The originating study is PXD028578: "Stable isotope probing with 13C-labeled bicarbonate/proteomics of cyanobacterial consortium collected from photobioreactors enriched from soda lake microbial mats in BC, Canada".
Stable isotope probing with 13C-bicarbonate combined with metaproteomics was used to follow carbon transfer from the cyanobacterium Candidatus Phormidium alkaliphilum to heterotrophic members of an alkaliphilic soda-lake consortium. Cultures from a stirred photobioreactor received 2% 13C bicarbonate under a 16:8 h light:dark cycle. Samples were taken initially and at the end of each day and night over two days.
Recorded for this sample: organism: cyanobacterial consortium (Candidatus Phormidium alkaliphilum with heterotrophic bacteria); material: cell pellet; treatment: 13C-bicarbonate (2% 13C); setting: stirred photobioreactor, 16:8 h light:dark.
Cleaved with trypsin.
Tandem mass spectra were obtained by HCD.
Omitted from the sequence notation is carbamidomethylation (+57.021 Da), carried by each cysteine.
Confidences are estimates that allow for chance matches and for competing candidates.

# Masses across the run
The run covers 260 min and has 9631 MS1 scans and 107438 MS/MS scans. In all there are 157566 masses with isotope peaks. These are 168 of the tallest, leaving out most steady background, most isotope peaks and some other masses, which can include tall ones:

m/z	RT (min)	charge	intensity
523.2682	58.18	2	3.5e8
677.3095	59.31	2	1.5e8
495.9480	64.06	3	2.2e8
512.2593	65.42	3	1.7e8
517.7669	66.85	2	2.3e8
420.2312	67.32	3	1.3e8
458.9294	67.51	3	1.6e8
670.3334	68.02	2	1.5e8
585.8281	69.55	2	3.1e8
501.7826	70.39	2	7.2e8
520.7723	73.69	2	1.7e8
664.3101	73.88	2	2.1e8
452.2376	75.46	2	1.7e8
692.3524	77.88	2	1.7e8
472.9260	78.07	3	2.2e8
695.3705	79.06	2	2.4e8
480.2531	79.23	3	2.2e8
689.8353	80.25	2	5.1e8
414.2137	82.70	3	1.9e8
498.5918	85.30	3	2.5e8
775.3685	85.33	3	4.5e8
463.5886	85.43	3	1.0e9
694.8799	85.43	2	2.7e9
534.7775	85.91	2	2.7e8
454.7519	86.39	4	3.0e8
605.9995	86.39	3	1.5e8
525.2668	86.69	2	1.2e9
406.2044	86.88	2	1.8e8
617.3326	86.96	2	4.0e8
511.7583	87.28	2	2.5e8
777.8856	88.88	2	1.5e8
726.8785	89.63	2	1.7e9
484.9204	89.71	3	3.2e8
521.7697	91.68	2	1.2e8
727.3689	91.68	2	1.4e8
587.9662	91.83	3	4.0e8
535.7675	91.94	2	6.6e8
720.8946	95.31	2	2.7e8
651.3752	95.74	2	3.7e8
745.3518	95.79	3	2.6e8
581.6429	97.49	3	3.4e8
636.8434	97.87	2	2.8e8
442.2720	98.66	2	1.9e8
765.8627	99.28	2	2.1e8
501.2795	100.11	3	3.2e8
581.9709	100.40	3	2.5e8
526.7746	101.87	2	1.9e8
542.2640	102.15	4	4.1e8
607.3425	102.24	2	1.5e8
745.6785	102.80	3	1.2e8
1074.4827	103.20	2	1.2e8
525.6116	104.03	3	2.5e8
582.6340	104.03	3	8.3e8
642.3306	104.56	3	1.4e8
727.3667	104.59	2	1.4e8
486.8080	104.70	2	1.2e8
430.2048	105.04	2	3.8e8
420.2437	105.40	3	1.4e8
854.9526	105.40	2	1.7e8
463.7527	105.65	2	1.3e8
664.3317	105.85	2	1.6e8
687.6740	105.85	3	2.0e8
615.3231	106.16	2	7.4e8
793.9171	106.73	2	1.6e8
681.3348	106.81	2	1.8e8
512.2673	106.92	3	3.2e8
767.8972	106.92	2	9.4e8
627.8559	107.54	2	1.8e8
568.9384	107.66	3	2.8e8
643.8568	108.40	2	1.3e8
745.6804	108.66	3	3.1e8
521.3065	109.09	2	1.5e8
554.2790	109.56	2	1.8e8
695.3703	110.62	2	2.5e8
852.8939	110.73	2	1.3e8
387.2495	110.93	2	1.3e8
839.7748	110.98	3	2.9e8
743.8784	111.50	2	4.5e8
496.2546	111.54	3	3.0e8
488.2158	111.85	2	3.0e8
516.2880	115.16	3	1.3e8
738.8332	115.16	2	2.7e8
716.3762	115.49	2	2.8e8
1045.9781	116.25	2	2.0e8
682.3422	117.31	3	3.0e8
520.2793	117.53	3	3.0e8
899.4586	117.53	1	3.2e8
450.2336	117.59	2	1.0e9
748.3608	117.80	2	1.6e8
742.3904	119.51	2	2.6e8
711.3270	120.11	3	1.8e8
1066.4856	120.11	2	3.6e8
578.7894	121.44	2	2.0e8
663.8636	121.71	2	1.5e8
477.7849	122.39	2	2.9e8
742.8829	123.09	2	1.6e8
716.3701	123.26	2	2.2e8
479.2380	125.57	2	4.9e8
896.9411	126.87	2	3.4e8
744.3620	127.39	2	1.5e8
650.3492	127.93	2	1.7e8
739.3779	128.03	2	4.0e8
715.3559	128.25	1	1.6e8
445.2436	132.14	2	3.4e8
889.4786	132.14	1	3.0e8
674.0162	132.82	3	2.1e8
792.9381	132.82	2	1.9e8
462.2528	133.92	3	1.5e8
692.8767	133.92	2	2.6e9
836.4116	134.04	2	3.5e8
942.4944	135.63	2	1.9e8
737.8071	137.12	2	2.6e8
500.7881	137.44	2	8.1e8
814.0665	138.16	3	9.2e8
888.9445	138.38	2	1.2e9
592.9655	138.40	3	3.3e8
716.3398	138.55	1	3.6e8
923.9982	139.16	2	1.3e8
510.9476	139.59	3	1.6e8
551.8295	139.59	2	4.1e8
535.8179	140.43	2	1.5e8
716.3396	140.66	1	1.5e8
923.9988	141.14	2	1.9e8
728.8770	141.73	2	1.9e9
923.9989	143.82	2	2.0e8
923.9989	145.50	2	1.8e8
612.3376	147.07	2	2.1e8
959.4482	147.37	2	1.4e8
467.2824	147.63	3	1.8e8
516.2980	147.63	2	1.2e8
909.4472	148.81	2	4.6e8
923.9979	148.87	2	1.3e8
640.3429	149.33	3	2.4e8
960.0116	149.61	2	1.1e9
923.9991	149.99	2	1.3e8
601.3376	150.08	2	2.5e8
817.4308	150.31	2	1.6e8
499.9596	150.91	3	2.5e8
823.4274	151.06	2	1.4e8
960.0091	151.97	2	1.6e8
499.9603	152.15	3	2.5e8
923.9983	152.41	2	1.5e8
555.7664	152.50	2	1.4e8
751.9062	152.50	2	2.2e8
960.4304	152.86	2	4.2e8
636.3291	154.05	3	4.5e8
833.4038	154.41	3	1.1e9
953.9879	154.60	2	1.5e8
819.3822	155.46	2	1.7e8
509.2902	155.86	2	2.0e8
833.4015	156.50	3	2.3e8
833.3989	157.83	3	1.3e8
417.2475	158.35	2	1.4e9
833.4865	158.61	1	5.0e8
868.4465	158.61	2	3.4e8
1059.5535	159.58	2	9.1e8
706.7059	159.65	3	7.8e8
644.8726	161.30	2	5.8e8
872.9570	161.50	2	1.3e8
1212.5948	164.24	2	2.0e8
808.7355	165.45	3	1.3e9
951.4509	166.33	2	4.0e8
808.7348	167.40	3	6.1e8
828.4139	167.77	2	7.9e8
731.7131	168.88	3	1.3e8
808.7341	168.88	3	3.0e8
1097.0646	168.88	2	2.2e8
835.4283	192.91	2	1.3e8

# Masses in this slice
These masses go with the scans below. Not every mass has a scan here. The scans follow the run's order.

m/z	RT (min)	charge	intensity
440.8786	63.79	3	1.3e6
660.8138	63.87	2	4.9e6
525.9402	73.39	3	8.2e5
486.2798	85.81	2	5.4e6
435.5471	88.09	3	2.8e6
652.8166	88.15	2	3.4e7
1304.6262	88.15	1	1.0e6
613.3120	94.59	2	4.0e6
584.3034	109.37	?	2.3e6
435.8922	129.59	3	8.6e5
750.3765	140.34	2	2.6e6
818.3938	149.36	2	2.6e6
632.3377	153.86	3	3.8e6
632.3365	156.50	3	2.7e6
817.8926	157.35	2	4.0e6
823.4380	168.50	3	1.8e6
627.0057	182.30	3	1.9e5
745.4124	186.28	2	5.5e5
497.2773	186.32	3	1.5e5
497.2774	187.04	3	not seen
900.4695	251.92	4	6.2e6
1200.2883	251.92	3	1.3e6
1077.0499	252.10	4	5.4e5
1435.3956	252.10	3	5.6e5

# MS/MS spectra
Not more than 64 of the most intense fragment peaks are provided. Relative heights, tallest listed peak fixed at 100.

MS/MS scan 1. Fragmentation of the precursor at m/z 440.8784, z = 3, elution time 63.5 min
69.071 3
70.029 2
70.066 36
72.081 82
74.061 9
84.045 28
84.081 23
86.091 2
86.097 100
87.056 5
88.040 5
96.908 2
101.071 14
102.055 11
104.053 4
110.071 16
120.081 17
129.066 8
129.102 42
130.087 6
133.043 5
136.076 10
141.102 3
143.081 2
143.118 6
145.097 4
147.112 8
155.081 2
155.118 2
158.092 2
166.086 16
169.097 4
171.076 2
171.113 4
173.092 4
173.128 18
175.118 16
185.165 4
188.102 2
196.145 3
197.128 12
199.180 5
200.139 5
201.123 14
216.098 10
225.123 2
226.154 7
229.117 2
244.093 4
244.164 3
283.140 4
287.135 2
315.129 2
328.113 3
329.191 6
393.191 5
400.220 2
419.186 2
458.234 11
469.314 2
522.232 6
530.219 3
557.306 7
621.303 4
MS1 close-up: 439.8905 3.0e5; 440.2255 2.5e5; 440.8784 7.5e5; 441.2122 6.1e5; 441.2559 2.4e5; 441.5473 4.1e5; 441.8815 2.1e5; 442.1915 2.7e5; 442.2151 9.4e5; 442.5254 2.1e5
Assignment: NTADQVAVEAM[Oxidation]R
Confidence: 99%
Next best: none
Identified fragments: V immonium at 72.08; E-H2O immonium at 84.05; y(1) at 175.12; Q immonium at 101.07; E immonium at 102.06; y(4)-CH4SO at 458.23; b(2) at 216.10; T immonium at 74.06; y(5)-CH4SO at 557.31; y(3)-CH4SO at 329.19; y(4) at 522.23; a(1) at 87.06; y(3) at 393.19; D immonium at 88.04; y(5) at 621.30; M immonium at 104.05; b(5) at 530.22; y(1)-NH3 at 158.09; a(2) at 188.10; int. ADQ at 315.13; b(3) at 287.14

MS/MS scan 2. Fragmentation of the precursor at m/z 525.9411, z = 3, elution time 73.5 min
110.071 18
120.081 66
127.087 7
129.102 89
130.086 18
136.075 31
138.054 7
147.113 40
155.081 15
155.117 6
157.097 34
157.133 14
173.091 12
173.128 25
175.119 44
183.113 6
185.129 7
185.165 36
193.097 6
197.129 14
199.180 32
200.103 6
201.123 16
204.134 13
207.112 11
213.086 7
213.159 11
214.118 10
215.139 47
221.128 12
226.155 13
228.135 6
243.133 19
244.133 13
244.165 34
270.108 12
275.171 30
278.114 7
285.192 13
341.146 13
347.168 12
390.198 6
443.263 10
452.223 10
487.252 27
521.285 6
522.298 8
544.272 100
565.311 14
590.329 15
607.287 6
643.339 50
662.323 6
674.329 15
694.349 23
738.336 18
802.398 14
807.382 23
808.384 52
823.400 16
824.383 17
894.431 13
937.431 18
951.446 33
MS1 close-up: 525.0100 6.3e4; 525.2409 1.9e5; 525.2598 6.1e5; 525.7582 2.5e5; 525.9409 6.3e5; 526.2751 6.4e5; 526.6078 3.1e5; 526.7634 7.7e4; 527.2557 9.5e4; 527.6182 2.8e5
Assignment: AM[Oxidation]KDVTASLVGPDAGK
Confidence: 99%
Next best: none
Identified fragments: y(6) at 544.27; y(1)-H2O at 129.10; y(7) at 643.34; y(1) at 147.11; y(3) at 275.17; y(5) at 487.25; y(1)-NH3 at 130.09; b(2)-CH4SO at 155.08; y(5) 2+ at 244.13; int. GPDA at 341.15; y(2) at 204.13; int. GPD at 270.11; y(4) at 390.20; b(6) at 662.32

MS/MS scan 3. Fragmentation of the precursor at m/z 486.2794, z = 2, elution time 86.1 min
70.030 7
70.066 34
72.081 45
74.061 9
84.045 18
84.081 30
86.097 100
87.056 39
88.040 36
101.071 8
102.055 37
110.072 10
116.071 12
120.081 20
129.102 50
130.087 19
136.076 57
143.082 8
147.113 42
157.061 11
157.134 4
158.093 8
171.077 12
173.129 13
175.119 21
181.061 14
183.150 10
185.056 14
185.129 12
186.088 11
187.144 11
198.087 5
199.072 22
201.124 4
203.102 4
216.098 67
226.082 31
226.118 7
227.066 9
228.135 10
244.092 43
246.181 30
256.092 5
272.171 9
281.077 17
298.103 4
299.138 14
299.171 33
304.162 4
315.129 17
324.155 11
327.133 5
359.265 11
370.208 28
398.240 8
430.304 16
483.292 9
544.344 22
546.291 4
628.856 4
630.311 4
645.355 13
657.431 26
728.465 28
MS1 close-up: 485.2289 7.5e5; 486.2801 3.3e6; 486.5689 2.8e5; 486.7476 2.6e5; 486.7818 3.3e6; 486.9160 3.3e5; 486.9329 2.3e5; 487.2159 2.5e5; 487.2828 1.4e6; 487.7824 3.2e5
Assignment: NEALNAIVK
Confidence: 99%
Next best: none
Identified fragments: L/I immonium at 86.10; a(2) at 216.10; y(1)-H2O at 129.10; V immonium at 72.08; b(2) at 244.09; y(1) at 147.11; a(1) at 87.06; E immonium at 102.06; int. ALN at 299.17; b(2)-H2O at 226.08; y(2) at 246.18; K-NH3 immonium at 84.08; int. ALNA at 370.21; y(7) at 728.47; y(6) at 657.43; y(5) at 544.34; y(1)-NH3 at 130.09; E-H2O immonium at 84.05; b(3) at 315.13; y(4) at 430.30; int. AL at 185.13; y(3) at 359.27; int. NA at 186.09; int. LN at 228.14; b(2)-NH3 at 227.07; int. NAIV at 398.24; int. NA-CO at 158.09; b(3)-NH3 at 298.10; int. AL-CO at 157.13

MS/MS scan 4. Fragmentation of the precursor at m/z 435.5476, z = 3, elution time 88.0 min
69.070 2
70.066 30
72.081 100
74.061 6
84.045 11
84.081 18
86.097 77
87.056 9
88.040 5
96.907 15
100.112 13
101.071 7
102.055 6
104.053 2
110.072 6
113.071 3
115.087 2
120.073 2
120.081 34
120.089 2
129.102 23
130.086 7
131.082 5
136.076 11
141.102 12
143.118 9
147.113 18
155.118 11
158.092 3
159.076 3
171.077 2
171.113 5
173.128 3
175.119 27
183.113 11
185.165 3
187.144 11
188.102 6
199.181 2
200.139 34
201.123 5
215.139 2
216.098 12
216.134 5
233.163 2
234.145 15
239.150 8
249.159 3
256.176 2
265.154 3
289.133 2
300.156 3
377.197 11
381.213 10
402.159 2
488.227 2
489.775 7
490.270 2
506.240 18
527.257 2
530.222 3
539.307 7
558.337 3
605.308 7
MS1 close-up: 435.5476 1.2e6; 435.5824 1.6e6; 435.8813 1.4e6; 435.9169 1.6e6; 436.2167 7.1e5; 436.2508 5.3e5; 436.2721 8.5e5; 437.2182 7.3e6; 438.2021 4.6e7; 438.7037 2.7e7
Compared with scan 1, the neutral mass is about 15.99 Da lighter. Shared peaks include scan 1's b(2), b(5) and y(1). Shifted by that mass: that scan's y(3) to 377.20, y(4) to 506.24, y(5) to 605.31.
Assignment: NTADQVAVEAMR
Confidence: 99%
Next best: none
Identified fragments: V immonium at 72.08; y(1) at 175.12; y(4) at 506.24; b(2) at 216.10; E-H2O immonium at 84.05; y(3) at 377.20; a(1) at 87.06; y(5) at 605.31; Q immonium at 101.07; E immonium at 102.06; T immonium at 74.06; a(2) at 188.10; D immonium at 88.04; int. AVE at 300.16; b(5) at 530.22; y(1)-NH3 at 158.09; y(2)-NH3 at 289.13; y(4)-H2O at 488.23; M immonium at 104.05; b(4) at 402.16

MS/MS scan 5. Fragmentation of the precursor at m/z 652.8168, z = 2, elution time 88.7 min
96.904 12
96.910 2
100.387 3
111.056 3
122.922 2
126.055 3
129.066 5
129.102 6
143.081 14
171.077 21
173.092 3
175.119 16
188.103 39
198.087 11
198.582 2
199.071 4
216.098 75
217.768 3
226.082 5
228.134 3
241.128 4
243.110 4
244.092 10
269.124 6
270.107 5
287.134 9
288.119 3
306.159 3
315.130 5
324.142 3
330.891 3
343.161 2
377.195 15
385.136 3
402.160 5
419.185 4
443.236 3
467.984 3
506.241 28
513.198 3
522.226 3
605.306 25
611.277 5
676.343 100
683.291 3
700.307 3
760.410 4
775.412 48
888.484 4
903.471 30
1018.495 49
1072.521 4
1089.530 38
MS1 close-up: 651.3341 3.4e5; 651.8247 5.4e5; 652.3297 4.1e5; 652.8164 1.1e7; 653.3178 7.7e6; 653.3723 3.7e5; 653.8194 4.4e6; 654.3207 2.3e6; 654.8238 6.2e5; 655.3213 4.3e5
Same neutral mass as scan 4, at another charge. Shared peaks include scan 4's b(2), b(4), y(1), y(3), y(4) and y(5).
Assignment: NTADQVAVEAMR
Confidence: 99%
Next best: none
Identified fragments: y(6) at 676.34; b(2) at 216.10; y(9) at 1018.50; y(7) at 775.41; a(2) at 188.10; y(10) at 1089.53; y(8) at 903.47; y(4) at 506.24; y(5) at 605.31; y(1) at 175.12; y(3) at 377.20; b(2)-H2O at 198.09; int. DQ at 244.09; b(3) at 287.13; b(3)-H2O at 269.12; b(4) at 402.16; b(6)-H2O at 611.28; b(3)-NH3 at 270.11; int. ADQ at 315.13; b(2)-NH3 at 199.07; b(5)-NH3 at 513.20; int. TA at 173.09; b(4)-NH3 at 385.14; int. TAD at 288.12; int. QV at 228.13; y(2) at 306.16; b(7)-NH3 at 683.29; y(8)-H2O 2+ at 443.24; int. DQV at 343.16

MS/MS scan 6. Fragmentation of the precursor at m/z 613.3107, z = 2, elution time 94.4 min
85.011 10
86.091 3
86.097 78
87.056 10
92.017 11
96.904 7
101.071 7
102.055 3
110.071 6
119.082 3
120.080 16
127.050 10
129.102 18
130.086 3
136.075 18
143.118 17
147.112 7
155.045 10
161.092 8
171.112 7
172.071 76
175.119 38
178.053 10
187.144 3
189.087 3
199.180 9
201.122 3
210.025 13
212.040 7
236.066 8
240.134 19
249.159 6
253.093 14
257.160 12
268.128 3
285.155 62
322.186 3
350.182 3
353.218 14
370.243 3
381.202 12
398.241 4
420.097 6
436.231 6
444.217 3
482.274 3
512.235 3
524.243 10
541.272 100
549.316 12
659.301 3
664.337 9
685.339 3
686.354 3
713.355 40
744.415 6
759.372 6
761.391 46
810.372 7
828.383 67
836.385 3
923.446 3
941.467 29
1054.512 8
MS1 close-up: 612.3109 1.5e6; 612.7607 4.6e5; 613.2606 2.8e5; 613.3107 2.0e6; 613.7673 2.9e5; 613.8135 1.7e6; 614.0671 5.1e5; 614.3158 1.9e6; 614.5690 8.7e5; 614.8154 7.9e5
Assignment: GNLLDTAPGPDR
Confidence: 99%
Next best: none
Identified fragments: y(5) at 541.27; L/I immonium at 86.10; b(2) at 172.07; y(8) at 828.38; b(3) at 285.16; y(7) at 713.36; y(1) at 175.12; y(9) at 941.47; a(3) at 257.16; b(2)-NH3 at 155.05; N immonium at 87.06; y(5)-NH3 at 524.24; y(8)-H2O at 810.37; b(4) at 398.24; b(3)-NH3 at 268.13; y(4) at 444.22; a(4) at 370.24

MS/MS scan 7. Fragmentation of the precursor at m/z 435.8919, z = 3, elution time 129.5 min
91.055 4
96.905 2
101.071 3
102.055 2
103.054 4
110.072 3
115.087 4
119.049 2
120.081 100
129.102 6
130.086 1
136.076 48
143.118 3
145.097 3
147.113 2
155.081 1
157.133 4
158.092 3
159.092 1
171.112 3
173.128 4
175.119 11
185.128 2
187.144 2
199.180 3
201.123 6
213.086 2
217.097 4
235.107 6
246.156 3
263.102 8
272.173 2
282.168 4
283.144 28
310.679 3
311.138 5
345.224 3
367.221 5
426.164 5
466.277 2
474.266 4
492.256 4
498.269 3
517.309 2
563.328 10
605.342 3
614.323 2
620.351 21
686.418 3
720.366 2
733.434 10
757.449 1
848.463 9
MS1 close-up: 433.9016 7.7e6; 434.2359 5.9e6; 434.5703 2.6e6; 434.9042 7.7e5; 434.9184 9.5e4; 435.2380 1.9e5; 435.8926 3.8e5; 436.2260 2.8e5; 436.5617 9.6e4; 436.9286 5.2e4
Assignment: FYFDLGPYRK
Confidence: 99%
Next best: none
Identified fragments: F immonium at 120.08; Y immonium at 136.08; a(2) at 283.14; y(5) at 620.35; y(6) at 733.43; y(4) at 563.33; y(7) at 848.46; int. FD at 263.10; y(1)-H2O at 129.10; int. FD-CO at 235.11; b(2) at 311.14; y(6) 2+ at 367.22; int. YFD at 426.16; y(4) 2+ at 282.17; int. LG-CO at 143.12; y(8) 2+ at 498.27; y(5) 2+ at 310.68; int. LG at 171.11; y(1) at 147.11; y(3) at 466.28; int. GP at 155.08; y(1)-NH3 at 130.09

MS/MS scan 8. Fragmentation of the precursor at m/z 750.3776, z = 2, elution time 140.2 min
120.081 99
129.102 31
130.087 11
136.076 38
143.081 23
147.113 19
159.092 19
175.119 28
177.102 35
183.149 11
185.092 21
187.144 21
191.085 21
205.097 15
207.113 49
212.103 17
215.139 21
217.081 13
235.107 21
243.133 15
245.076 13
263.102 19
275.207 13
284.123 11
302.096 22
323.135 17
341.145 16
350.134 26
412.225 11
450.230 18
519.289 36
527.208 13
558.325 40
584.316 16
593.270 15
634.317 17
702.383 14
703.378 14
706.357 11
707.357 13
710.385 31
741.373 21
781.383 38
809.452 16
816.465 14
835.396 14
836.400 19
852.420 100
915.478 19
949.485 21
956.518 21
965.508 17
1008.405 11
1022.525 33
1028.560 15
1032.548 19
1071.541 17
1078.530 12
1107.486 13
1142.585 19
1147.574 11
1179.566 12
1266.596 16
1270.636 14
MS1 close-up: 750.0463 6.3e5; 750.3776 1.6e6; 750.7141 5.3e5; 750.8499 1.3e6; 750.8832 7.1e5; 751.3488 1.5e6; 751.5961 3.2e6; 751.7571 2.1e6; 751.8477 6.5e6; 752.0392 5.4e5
Assignment: QTQADFVFLSTSR
Confidence: 99%
Next best: none
Identified fragments: F immonium at 120.08; y(6) at 710.39; y(1) at 175.12; y(8) at 956.52; prec-H2O 2+ at 741.37; y(10) at 1142.59; y(4) at 450.23; y(9) at 1071.54; b(2)-H2O at 212.10; y(7) at 809.45; b(3)-NH3 at 341.15; y(11) at 1270.64; b(5)-NH3 at 527.21

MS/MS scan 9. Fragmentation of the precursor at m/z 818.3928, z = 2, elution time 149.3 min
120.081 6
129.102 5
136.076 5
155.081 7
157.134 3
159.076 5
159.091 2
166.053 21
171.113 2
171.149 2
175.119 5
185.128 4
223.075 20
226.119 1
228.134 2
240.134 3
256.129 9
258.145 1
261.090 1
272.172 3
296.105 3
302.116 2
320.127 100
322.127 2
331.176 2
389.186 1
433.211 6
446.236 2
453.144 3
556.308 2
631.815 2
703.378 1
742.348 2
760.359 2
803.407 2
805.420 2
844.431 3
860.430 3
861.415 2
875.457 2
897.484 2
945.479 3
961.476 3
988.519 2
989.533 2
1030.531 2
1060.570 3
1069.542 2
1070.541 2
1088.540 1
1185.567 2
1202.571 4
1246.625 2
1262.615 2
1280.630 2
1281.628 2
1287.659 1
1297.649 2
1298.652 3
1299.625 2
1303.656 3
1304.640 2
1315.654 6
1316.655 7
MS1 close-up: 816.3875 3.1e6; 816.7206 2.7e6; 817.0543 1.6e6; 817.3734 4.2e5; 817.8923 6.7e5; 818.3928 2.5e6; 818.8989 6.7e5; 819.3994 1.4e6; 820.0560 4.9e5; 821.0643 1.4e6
Assignment: EKMEELTGGLNLPGM[Oxidation] as its M+1 isotope
Confidence: 99%
Next best: none
Identified fragments: y(3) at 320.13; y(1) at 166.05; y(2) at 223.08; y(3)-CH4SO at 256.13; int. PG at 155.08; b(12) isotope at 1316.66; b(12) at 1315.65; y(4) at 433.21; y(2)-CH4SO at 159.08; b(11) at 1202.57; b(2)-H2O at 240.13; b(12)-H2O isotope at 1298.65; b(12)-H2O at 1297.65; y(3)-H2O at 302.12; b(6)-H2O at 742.35; int. LN at 228.13; b(6) at 760.36; int. GL at 171.11; y(10) at 988.52; b(2) at 258.15; a(12) at 1287.66; b(3) at 389.19; int. ME at 261.09

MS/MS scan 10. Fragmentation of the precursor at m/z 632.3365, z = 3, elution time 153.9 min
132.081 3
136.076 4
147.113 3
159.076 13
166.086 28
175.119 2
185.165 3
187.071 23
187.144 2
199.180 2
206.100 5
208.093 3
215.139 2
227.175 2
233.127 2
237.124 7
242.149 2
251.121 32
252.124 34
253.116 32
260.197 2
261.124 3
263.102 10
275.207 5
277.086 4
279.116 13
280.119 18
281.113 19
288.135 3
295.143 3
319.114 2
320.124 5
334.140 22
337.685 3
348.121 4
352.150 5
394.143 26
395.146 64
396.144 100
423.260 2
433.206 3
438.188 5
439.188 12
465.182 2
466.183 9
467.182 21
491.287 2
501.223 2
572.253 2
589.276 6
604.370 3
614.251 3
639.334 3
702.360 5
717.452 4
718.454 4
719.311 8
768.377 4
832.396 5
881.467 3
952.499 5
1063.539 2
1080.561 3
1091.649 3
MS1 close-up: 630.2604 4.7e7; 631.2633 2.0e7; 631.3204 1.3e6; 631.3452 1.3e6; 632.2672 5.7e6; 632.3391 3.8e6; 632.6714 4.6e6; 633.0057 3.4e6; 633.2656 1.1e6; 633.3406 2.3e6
Assignment: M[Oxidation]KGQQIIQAIESEYLK
Confidence: 90%
Next best: none
Identified fragments: b(5) at 589.28; b(6) at 702.36; y(8) at 952.50; y(6) at 768.38; Y immonium at 136.08; y(5) at 639.33; y(9) at 1080.56; y(1) at 147.11; y(7) at 881.47; b(5) 2+ at 295.14; y(2) at 260.20; y(9)-NH3 at 1063.54; y(3) at 423.26; b(5)-NH3 at 572.25

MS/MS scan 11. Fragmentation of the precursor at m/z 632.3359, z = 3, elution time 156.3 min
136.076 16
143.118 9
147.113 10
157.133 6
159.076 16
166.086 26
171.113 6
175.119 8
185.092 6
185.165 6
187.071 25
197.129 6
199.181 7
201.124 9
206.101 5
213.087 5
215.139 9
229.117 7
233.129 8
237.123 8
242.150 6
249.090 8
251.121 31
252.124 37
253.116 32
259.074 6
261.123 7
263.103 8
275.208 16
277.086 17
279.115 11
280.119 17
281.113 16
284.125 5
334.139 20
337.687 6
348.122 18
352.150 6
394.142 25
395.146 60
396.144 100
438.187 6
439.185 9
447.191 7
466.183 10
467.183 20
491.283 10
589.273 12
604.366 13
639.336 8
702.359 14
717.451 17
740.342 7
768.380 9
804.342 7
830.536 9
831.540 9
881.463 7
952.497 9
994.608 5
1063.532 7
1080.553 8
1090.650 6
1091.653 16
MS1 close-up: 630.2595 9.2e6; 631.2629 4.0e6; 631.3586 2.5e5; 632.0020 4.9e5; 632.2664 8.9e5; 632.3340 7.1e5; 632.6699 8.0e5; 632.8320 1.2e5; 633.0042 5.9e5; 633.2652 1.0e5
The same precursor as scan 10, but 2 min later. Shared peaks include scan 10's b(5), b(6), y(1), y(5), y(6), y(7), y(8) and y(9).
Assignment: M[Oxidation]KGQQIIQAIESEYLK
Confidence: 90%
Next best: none
Identified fragments: Y immonium at 136.08; b(6) at 702.36; b(5) at 589.27; y(1) at 147.11; y(8) at 952.50; y(6) at 768.38; y(9) at 1080.55; y(5) at 639.34; y(7) at 881.46; y(9)-NH3 at 1063.53
Likely interfering peptide: M[Oxidation]EAVLDEPYILLTDKK/3 at m/z 632.00, with y(2) at 275.21; b(2) at 277.09; b(3) at 348.12; b(4) at 447.19; y(4) at 491.28; y(5) at 604.37; y(6) at 717.45; b(7) at 804.34; y(7) at 830.54; y(9) at 1090.65

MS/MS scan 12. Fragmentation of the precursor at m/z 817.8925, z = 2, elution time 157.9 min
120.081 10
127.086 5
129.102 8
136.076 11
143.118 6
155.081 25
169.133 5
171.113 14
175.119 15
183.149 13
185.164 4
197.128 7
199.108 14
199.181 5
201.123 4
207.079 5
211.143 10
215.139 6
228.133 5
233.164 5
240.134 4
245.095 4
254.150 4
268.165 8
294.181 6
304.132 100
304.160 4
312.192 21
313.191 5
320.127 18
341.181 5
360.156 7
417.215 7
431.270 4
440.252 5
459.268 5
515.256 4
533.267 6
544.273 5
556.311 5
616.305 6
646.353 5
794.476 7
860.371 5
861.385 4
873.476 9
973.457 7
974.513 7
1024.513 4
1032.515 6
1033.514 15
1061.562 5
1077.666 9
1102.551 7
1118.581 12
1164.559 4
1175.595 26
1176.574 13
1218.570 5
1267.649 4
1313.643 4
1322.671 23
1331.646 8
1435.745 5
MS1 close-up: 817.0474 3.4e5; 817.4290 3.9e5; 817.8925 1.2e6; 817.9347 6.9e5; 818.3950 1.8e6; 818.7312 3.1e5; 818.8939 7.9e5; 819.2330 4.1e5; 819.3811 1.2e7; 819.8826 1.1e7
Assignment: EKM[Oxidation]EELTGGLNLPGM
Confidence: 60%
Next best: none
Identified fragments: y(3) at 304.13; int. LPG at 268.17; b(12) at 1331.65; y(4) at 417.22; b(7)-NH3 at 860.37; y(2) at 207.08; int. GGL at 228.13; b(3)-CH4SO at 341.18; b(11) at 1218.57; b(12)-CH4SO at 1267.65; b(12)-H2O at 1313.64; b(2)-H2O at 240.13

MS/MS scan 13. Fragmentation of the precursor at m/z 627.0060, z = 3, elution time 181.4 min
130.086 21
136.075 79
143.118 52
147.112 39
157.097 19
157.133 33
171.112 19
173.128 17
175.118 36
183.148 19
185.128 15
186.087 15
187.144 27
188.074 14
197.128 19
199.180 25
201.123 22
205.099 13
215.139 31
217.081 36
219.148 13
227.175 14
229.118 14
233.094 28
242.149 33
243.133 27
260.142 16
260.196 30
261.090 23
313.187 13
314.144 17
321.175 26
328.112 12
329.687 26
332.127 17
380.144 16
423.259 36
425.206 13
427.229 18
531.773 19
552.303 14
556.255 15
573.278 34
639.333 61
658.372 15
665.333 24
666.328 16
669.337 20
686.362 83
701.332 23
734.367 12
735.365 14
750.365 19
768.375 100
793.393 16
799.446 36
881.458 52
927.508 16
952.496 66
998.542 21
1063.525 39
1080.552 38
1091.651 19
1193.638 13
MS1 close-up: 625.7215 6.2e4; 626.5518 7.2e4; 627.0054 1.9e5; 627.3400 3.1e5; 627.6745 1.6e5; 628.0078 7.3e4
Against scan 11, this peptide measures about 15.99 Da lighter. Shared peaks include scan 11's y(1), y(5), y(6), y(7), y(8) and y(9). Moved by the same mass: scan 11's b(5) to 573.28, b(6) to 686.36.
Assignment: MKGQQIIQAIESEYLK
Confidence: 99%
Next best: none
Identified fragments: y(6) at 768.38; b(6) at 686.36; Y immonium at 136.08; y(8) at 952.50; y(5) at 639.33; y(7) at 881.46; y(9)-NH3 at 1063.53; y(1) at 147.11; y(9) at 1080.55; b(7) at 799.45; int. ES at 217.08; y(3) at 423.26; b(5) at 573.28; int. AI-CO at 157.13; int. QI at 242.15; int. IE-CO at 215.14; y(2) at 260.20; int. IE at 243.13; int. II-CO at 199.18; y(1)-NH3 at 130.09; b(9) at 998.54; b(6)-NH3 at 669.34; y(9)-H2O 2+ at 531.77; y(6)-H2O at 750.37; int. GQQI at 427.23; int. GQQ at 314.14; int. SEY at 380.14; b(2) at 260.14; b(8) at 927.51; b(5)-NH3 at 556.26; int. AI at 185.13; a(6) at 658.37; int. GQ at 186.09; int. II at 227.18; y(4) at 552.30; y(10) at 1193.64; int. IQA at 313.19

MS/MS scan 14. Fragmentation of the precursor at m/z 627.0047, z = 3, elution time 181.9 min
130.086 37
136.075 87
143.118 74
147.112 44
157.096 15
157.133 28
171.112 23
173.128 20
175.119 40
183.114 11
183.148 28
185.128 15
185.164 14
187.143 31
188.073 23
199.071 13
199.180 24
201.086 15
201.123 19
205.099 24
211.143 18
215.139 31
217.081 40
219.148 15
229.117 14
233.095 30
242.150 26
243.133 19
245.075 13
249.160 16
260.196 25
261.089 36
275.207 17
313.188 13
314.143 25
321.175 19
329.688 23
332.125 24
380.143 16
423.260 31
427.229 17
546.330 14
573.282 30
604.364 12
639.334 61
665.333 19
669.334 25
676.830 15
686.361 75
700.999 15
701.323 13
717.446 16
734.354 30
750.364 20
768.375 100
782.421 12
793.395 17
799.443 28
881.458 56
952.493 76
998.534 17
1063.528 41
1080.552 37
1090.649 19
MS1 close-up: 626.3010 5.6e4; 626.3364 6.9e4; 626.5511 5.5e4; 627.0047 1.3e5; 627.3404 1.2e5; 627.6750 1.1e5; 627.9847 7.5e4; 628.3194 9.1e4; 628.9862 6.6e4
Same precursor as scan 13. Recurring here: scan 13's y(1), y(2), y(3), y(5), y(6), y(7), y(8) and y(9).
Assignment: MKGQQIIQAIESEYLK
Confidence: 99%
Next best: none
Identified fragments: y(6) at 768.38; Y immonium at 136.08; y(8) at 952.49; b(6) at 686.36; y(5) at 639.33; y(7) at 881.46; y(1) at 147.11; y(9)-NH3 at 1063.53; int. ES at 217.08; y(9) at 1080.55; y(1)-NH3 at 130.09; int. IE-CO at 215.14; y(3) at 423.26; b(5) at 573.28; b(7) at 799.44; int. AI-CO at 157.13; int. QI at 242.15; b(6)-NH3 at 669.33; y(2) at 260.20; int. GQQ at 314.14; y(6)-H2O at 750.36; int. IE at 243.13; b(9) at 998.53; int. GQQI at 427.23; int. SEY at 380.14; int. AI at 185.13; int. IQA at 313.19; int. ES-H2O at 199.07; b(7)-NH3 at 782.42

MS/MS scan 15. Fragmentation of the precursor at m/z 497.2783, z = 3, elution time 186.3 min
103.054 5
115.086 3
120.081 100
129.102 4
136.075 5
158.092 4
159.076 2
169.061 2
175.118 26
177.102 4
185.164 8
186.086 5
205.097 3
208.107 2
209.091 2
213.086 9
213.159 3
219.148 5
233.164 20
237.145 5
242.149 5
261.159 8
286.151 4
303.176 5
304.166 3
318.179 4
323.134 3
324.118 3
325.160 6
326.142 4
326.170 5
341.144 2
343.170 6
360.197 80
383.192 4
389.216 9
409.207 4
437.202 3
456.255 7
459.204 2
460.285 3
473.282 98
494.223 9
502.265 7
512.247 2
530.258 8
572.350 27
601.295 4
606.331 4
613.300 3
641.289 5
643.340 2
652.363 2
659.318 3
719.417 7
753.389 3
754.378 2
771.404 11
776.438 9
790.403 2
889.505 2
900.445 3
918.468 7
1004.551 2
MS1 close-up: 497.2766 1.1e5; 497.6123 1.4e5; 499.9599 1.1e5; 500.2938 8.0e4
Assignment: FIQPDLGFVLGQR
Confidence: 99%
Next best: none
Identified fragments: F immonium at 120.08; y(4) at 473.28; y(3) at 360.20; y(5) at 572.35; y(1) at 175.12; a(2) at 233.16; b(7) at 771.40; int. PD at 213.09; b(3) at 389.22; y(7) at 776.44; int. VL-CO at 185.16; b(2) at 261.16; int. PDLGF at 530.26; b(8) at 918.47; y(4)-NH3 at 456.26; y(6) at 719.42; y(3)-NH3 at 343.17; int. PDL at 326.17; y(2) at 303.18; y(4) 2+ at 237.15; int. IQ at 242.15; int. GQ at 186.09; y(1)-NH3 at 158.09; int. PDLG at 383.19; int. GF-CO at 177.10; int. LGF at 318.18; y(2)-NH3 at 286.15; y(11)-H2O 2+ at 606.33; b(5) at 601.30; int. VL at 213.16; int. GFV at 304.17; int. GF at 205.10; b(7)-H2O at 753.39; b(7)-NH3 at 754.38; y(9) at 1004.55; int. QPD at 341.14

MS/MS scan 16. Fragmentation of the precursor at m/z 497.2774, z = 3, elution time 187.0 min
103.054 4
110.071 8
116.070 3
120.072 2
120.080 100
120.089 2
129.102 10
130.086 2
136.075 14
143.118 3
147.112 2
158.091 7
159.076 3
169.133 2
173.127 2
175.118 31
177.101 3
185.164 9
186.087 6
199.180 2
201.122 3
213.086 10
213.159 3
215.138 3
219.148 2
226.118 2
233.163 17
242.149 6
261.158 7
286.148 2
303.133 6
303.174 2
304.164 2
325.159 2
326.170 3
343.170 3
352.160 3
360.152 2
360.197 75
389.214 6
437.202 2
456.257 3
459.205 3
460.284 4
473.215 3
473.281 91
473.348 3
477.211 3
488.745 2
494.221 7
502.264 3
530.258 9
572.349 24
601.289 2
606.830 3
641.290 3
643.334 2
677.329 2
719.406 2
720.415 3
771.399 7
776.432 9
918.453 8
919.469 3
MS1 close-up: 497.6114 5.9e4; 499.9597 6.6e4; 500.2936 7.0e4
The same precursor as scan 15. Recurring here: scan 15's b(7), y(1), y(2), y(3), y(4), y(5), y(6) and y(7).
Assignment: FIQPDLGFVLGQR
Confidence: 99%
Next best: none
Identified fragments: F immonium at 120.08; y(4) at 473.28; y(3) at 360.20; y(1) at 175.12; y(5) at 572.35; a(2) at 233.16; int. PD at 213.09; int. PDLGF at 530.26; y(7) at 776.43; int. VL-CO at 185.16; b(7) at 771.40; b(2) at 261.16; y(1)-NH3 at 158.09; int. IQ at 242.15; int. GQ at 186.09; b(3) at 389.21; int. PDL at 326.17; y(4)-NH3 at 456.26; y(3)-NH3 at 343.17; int. VL at 213.16; y(6) at 719.41; b(5) at 601.29; int. GFV at 304.16; y(2)-NH3 at 286.15; y(2) at 303.17; int. QP at 226.12

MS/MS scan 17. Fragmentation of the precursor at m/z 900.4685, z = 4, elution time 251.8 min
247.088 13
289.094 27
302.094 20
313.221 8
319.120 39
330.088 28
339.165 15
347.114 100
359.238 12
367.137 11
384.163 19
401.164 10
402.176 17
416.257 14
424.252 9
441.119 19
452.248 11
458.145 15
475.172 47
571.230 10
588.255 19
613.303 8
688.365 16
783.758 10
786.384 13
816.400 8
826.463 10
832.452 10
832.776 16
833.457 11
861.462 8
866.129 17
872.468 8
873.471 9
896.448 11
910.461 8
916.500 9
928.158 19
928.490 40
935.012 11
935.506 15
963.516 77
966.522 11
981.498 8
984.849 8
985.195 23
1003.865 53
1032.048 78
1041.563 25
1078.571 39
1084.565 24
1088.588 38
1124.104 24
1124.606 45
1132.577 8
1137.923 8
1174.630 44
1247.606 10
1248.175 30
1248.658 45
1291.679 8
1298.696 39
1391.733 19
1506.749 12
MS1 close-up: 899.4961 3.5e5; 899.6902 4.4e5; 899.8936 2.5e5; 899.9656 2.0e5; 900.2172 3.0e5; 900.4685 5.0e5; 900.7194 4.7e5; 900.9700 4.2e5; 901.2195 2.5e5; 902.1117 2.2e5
Assignment: WCQLGGLWTFTALHGAFGLIGFMLRQFEIAR as its M+2 isotope
Confidence: 90%
Next best: none
Identified fragments: b(2) at 347.11; y(18) 2+ at 1032.05; y(17) 2+ at 963.52; y(27) 3+ at 1003.87; b(3) at 475.17; y(20) 2+ isotope at 1124.61; y(21) 2+ at 1174.63; y(24) 3+ isotope at 928.49; y(23) 2+ at 1298.70; a(2) at 319.12; y(19) 2+ at 1088.59; y(22) 2+ at 1248.18; int. CQ at 289.09; y(28) 3+ at 1041.56; y(20) 2+ at 1124.10; y(24) 3+ at 928.16; y(24) 2+ at 1391.73; b(4) at 588.26; y(23) 3+ at 866.13; int. CQL at 402.18; y(18) 3+ at 688.37; b(3)-NH3 at 458.15; y(16) 2+ isotope at 935.51; y(3) at 359.24; y(16) 2+ at 935.01; b(4)-NH3 at 571.23; y(22) 3+ at 832.45; y(26) 3+ at 984.85

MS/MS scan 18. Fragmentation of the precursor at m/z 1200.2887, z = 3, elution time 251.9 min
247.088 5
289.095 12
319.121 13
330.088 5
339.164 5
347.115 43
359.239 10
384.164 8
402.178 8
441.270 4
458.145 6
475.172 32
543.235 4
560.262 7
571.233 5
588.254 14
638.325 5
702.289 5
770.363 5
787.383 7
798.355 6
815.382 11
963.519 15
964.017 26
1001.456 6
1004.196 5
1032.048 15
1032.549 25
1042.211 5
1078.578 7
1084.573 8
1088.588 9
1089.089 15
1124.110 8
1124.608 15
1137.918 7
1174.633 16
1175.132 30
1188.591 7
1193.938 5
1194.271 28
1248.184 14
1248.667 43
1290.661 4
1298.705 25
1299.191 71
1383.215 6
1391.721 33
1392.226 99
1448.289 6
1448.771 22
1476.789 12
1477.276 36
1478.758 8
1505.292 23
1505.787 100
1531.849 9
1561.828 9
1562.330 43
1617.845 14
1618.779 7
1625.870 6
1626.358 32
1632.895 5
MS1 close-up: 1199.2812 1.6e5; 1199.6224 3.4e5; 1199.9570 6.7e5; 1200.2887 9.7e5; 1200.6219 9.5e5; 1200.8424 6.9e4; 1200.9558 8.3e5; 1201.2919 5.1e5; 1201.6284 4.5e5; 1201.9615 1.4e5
Assignment: WCQLGGLWTFTALHGAFGLIGFMLRQFEIAR as its M+2 isotope
Confidence: 85%
Next best: none
Identified fragments: y(27) 2+ isotope at 1505.79; y(24) 2+ isotope at 1392.23; y(28) 2+ isotope at 1562.33; b(2) at 347.12; y(24) 2+ at 1391.72; b(3) at 475.17; y(29) 2+ isotope at 1626.36; y(21) 2+ isotope at 1175.13; prec-NH3 3+ isotope at 1194.27; y(17) 2+ isotope at 964.02; y(18) 2+ isotope at 1032.55; y(23) 2+ at 1298.71; y(27) 2+ at 1505.29; y(21) 2+ at 1174.63; y(17) 2+ at 963.52; y(18) 2+ at 1032.05; y(20) 2+ isotope at 1124.61; y(19) 2+ isotope at 1089.09; b(4) at 588.25; y(22) 2+ at 1248.18; a(2) at 319.12; y(26) 2+ at 1476.79; b(7) at 815.38; y(3) at 359.24; y(19) 2+ at 1088.59; y(28) 2+ at 1561.83; y(20) 2+ at 1124.11; int. CQL at 402.18; a(7) at 787.38; a(4) at 560.26; y(29) 2+ at 1625.87; b(3)-NH3 at 458.15; y(24)-NH3 2+ at 1383.22; y(25) 2+ at 1448.29; b(8) at 1001.46; b(7)-NH3 at 798.36; prec-NH3 3+ at 1193.94; b(6) at 702.29; b(4)-NH3 at 571.23; y(14)-H2O at 1632.90

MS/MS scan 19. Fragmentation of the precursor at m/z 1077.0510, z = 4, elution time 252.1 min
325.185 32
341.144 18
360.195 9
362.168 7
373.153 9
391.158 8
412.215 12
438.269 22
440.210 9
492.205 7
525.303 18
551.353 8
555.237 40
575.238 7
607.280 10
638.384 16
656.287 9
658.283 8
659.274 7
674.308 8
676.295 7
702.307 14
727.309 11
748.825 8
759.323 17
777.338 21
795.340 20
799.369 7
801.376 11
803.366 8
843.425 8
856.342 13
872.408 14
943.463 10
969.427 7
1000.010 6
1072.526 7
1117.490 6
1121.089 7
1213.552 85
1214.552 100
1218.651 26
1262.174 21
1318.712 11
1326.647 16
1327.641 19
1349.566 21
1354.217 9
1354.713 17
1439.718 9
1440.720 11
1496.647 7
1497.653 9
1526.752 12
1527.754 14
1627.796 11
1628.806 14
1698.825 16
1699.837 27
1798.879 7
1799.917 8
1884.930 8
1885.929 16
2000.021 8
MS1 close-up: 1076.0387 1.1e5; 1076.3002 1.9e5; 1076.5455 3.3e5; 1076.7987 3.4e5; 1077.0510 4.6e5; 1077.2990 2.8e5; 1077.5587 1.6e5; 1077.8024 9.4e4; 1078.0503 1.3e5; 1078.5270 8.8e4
Assignment: QDFTTTTPDQVDYVAVSPVQIISVATSLIPFLEHDDANR as its M+2 isotope
Confidence: 80%
Next best: QDFTTTTPDQVDYVAVSPVQ[Deamidated]IISVATSLIPFLEHDDANR as its M+1 isotope (5%)
Identified fragments under the best match: y(10) isotope at 1214.55; y(10) at 1213.55; int. PDQVD at 555.24; int. PVQ at 325.19; y(15) isotope at 1699.84; int. PVQI at 438.27; b(7)-H2O at 777.34; b(12) at 1349.57; b(7) at 795.34; y(11) isotope at 1327.64; int. PDQ at 341.14; y(17) isotope at 1885.93; y(11) at 1326.65; y(15) at 1698.83; int. PVQIIS at 638.38; y(14) isotope at 1628.81; y(13) isotope at 1527.75; y(7) at 856.34; y(13) at 1526.75; int. SPVQ at 412.22; y(12) isotope at 1440.72; y(6) at 727.31; y(14) at 1627.80; y(10) 2+ at 607.28; b(3)-H2O at 373.15; y(3) at 360.20; y(12) at 1439.72; int. PDQV at 440.21; y(17) at 1884.93; int. PVQII at 551.35; b(3) at 391.16; b(6)-H2O at 676.30; y(8) at 969.43; b(4) at 492.21; b(5)-H2O at 575.24

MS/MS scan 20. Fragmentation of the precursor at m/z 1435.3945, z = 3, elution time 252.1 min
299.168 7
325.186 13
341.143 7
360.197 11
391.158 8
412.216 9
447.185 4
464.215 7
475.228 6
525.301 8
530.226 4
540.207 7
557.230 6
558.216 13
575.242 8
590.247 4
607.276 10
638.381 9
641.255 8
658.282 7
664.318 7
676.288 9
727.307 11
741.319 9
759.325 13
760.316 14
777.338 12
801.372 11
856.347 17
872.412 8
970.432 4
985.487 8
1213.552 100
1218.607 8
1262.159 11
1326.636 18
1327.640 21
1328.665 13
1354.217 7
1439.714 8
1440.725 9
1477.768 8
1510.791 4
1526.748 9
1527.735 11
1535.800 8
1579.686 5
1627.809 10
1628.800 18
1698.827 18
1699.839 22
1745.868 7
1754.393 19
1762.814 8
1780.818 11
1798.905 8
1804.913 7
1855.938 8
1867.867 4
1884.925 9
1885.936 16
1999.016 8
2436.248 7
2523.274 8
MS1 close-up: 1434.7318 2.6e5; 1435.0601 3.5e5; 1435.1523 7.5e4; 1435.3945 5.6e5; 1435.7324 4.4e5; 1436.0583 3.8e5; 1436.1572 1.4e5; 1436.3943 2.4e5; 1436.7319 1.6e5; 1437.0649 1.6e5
Assignment: QDFTTTTPDQVDYVAVSPVQIISVATSLIPFLEHDDANR as its M+1 isotope
Confidence: 85%
Next best: none
Identified fragments: y(10) at 1213.55; y(15) isotope at 1699.84; y(11) isotope at 1327.64; y(11) at 1326.64; y(15) at 1698.83; y(14) isotope at 1628.80; y(7) at 856.35; y(17) isotope at 1885.94; int. PVQ at 325.19; b(7)-H2O at 777.34; y(6) at 727.31; y(3) at 360.20; y(10) 2+ at 607.28; y(14) at 1627.81; y(13) at 1526.75; y(12) isotope at 1440.73; y(17) at 1884.93; int. PVQIIS at 638.38; int. SPVQ at 412.22; b(6)-H2O at 676.29; b(3) at 391.16; y(27) 2+ at 1477.77; y(12) at 1439.71; y(34) 2+ at 1855.94; b(5)-H2O at 575.24; int. PDQ at 341.14; y(32)-H2O 2+ at 1745.87; y(5) at 590.25

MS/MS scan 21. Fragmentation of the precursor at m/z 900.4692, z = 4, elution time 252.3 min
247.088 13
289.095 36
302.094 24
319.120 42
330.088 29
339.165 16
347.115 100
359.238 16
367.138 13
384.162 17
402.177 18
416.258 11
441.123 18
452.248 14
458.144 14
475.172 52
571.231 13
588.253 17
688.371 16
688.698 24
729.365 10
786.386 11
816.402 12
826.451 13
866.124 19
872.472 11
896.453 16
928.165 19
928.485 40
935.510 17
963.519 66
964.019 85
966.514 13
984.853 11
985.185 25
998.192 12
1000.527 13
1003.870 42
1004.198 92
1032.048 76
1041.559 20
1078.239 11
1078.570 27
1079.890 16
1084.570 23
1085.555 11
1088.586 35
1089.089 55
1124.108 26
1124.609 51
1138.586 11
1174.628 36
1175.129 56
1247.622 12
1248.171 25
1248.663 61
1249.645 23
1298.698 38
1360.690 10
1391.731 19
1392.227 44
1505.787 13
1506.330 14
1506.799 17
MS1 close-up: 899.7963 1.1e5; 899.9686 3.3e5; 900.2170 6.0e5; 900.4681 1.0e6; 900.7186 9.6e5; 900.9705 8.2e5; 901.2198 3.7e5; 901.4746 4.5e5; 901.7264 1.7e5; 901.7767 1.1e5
Assignment: WCQLGGLWTFTALHGAFGLIGFMLRQFEIAR as its M+2 isotope
Confidence: 90%
Next best: none
Identified fragments: b(2) at 347.12; y(27) 3+ isotope at 1004.20; y(17) 2+ isotope at 964.02; y(18) 2+ at 1032.05; y(17) 2+ at 963.52; y(22) 2+ isotope at 1248.66; y(21) 2+ isotope at 1175.13; y(19) 2+ isotope at 1089.09; b(3) at 475.17; y(20) 2+ isotope at 1124.61; y(24) 2+ isotope at 1392.23; y(27) 3+ at 1003.87; a(2) at 319.12; y(23) 2+ at 1298.70; y(21) 2+ at 1174.63; y(19) 2+ at 1088.59; y(20) 2+ at 1124.11; y(22) 2+ at 1248.17; y(26) 3+ isotope at 985.19; y(28) 3+ at 1041.56; y(23) 3+ at 866.12; y(24) 3+ at 928.17; y(24) 2+ at 1391.73; int. CQL at 402.18; b(4) at 588.25; y(3) at 359.24; y(18) 3+ at 688.37; b(3)-NH3 at 458.14; b(4)-NH3 at 571.23; y(26) 3+ at 984.85

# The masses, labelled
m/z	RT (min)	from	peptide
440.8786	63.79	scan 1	NTADQVAVEAM[Oxidation]R
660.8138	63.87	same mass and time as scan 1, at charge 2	NTADQVAVEAM[Oxidation]R
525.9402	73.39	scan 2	AM[Oxidation]KDVTASLVGPDAGK
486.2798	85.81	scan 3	NEALNAIVK
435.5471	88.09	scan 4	NTADQVAVEAMR
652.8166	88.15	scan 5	NTADQVAVEAMR
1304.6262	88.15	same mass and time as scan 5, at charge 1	NTADQVAVEAMR
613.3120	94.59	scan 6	GNLLDTAPGPDR
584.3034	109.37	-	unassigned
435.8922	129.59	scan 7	FYFDLGPYRK
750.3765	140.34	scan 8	QTQADFVFLSTSR
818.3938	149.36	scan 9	EKMEELTGGLNLPGM[Oxidation] as its M+1 isotope
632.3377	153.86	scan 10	M[Oxidation]KGQQIIQAIESEYLK
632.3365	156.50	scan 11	M[Oxidation]KGQQIIQAIESEYLK
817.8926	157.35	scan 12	EKM[Oxidation]EELTGGLNLPGM (uncertain)
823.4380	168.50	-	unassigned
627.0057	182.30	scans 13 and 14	MKGQQIIQAIESEYLK
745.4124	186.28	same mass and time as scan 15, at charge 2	FIQPDLGFVLGQR
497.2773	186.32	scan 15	FIQPDLGFVLGQR
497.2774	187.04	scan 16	FIQPDLGFVLGQR
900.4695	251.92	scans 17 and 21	WCQLGGLWTFTALHGAFGLIGFMLRQFEIAR as its M+2 isotope
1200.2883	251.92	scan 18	WCQLGGLWTFTALHGAFGLIGFMLRQFEIAR as its M+2 isotope
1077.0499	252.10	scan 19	QDFTTTTPDQVDYVAVSPVQIISVATSLIPFLEHDDANR as its M+2 isotope (uncertain)
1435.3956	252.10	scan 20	QDFTTTTPDQVDYVAVSPVQIISVATSLIPFLEHDDANR as its M+1 isotope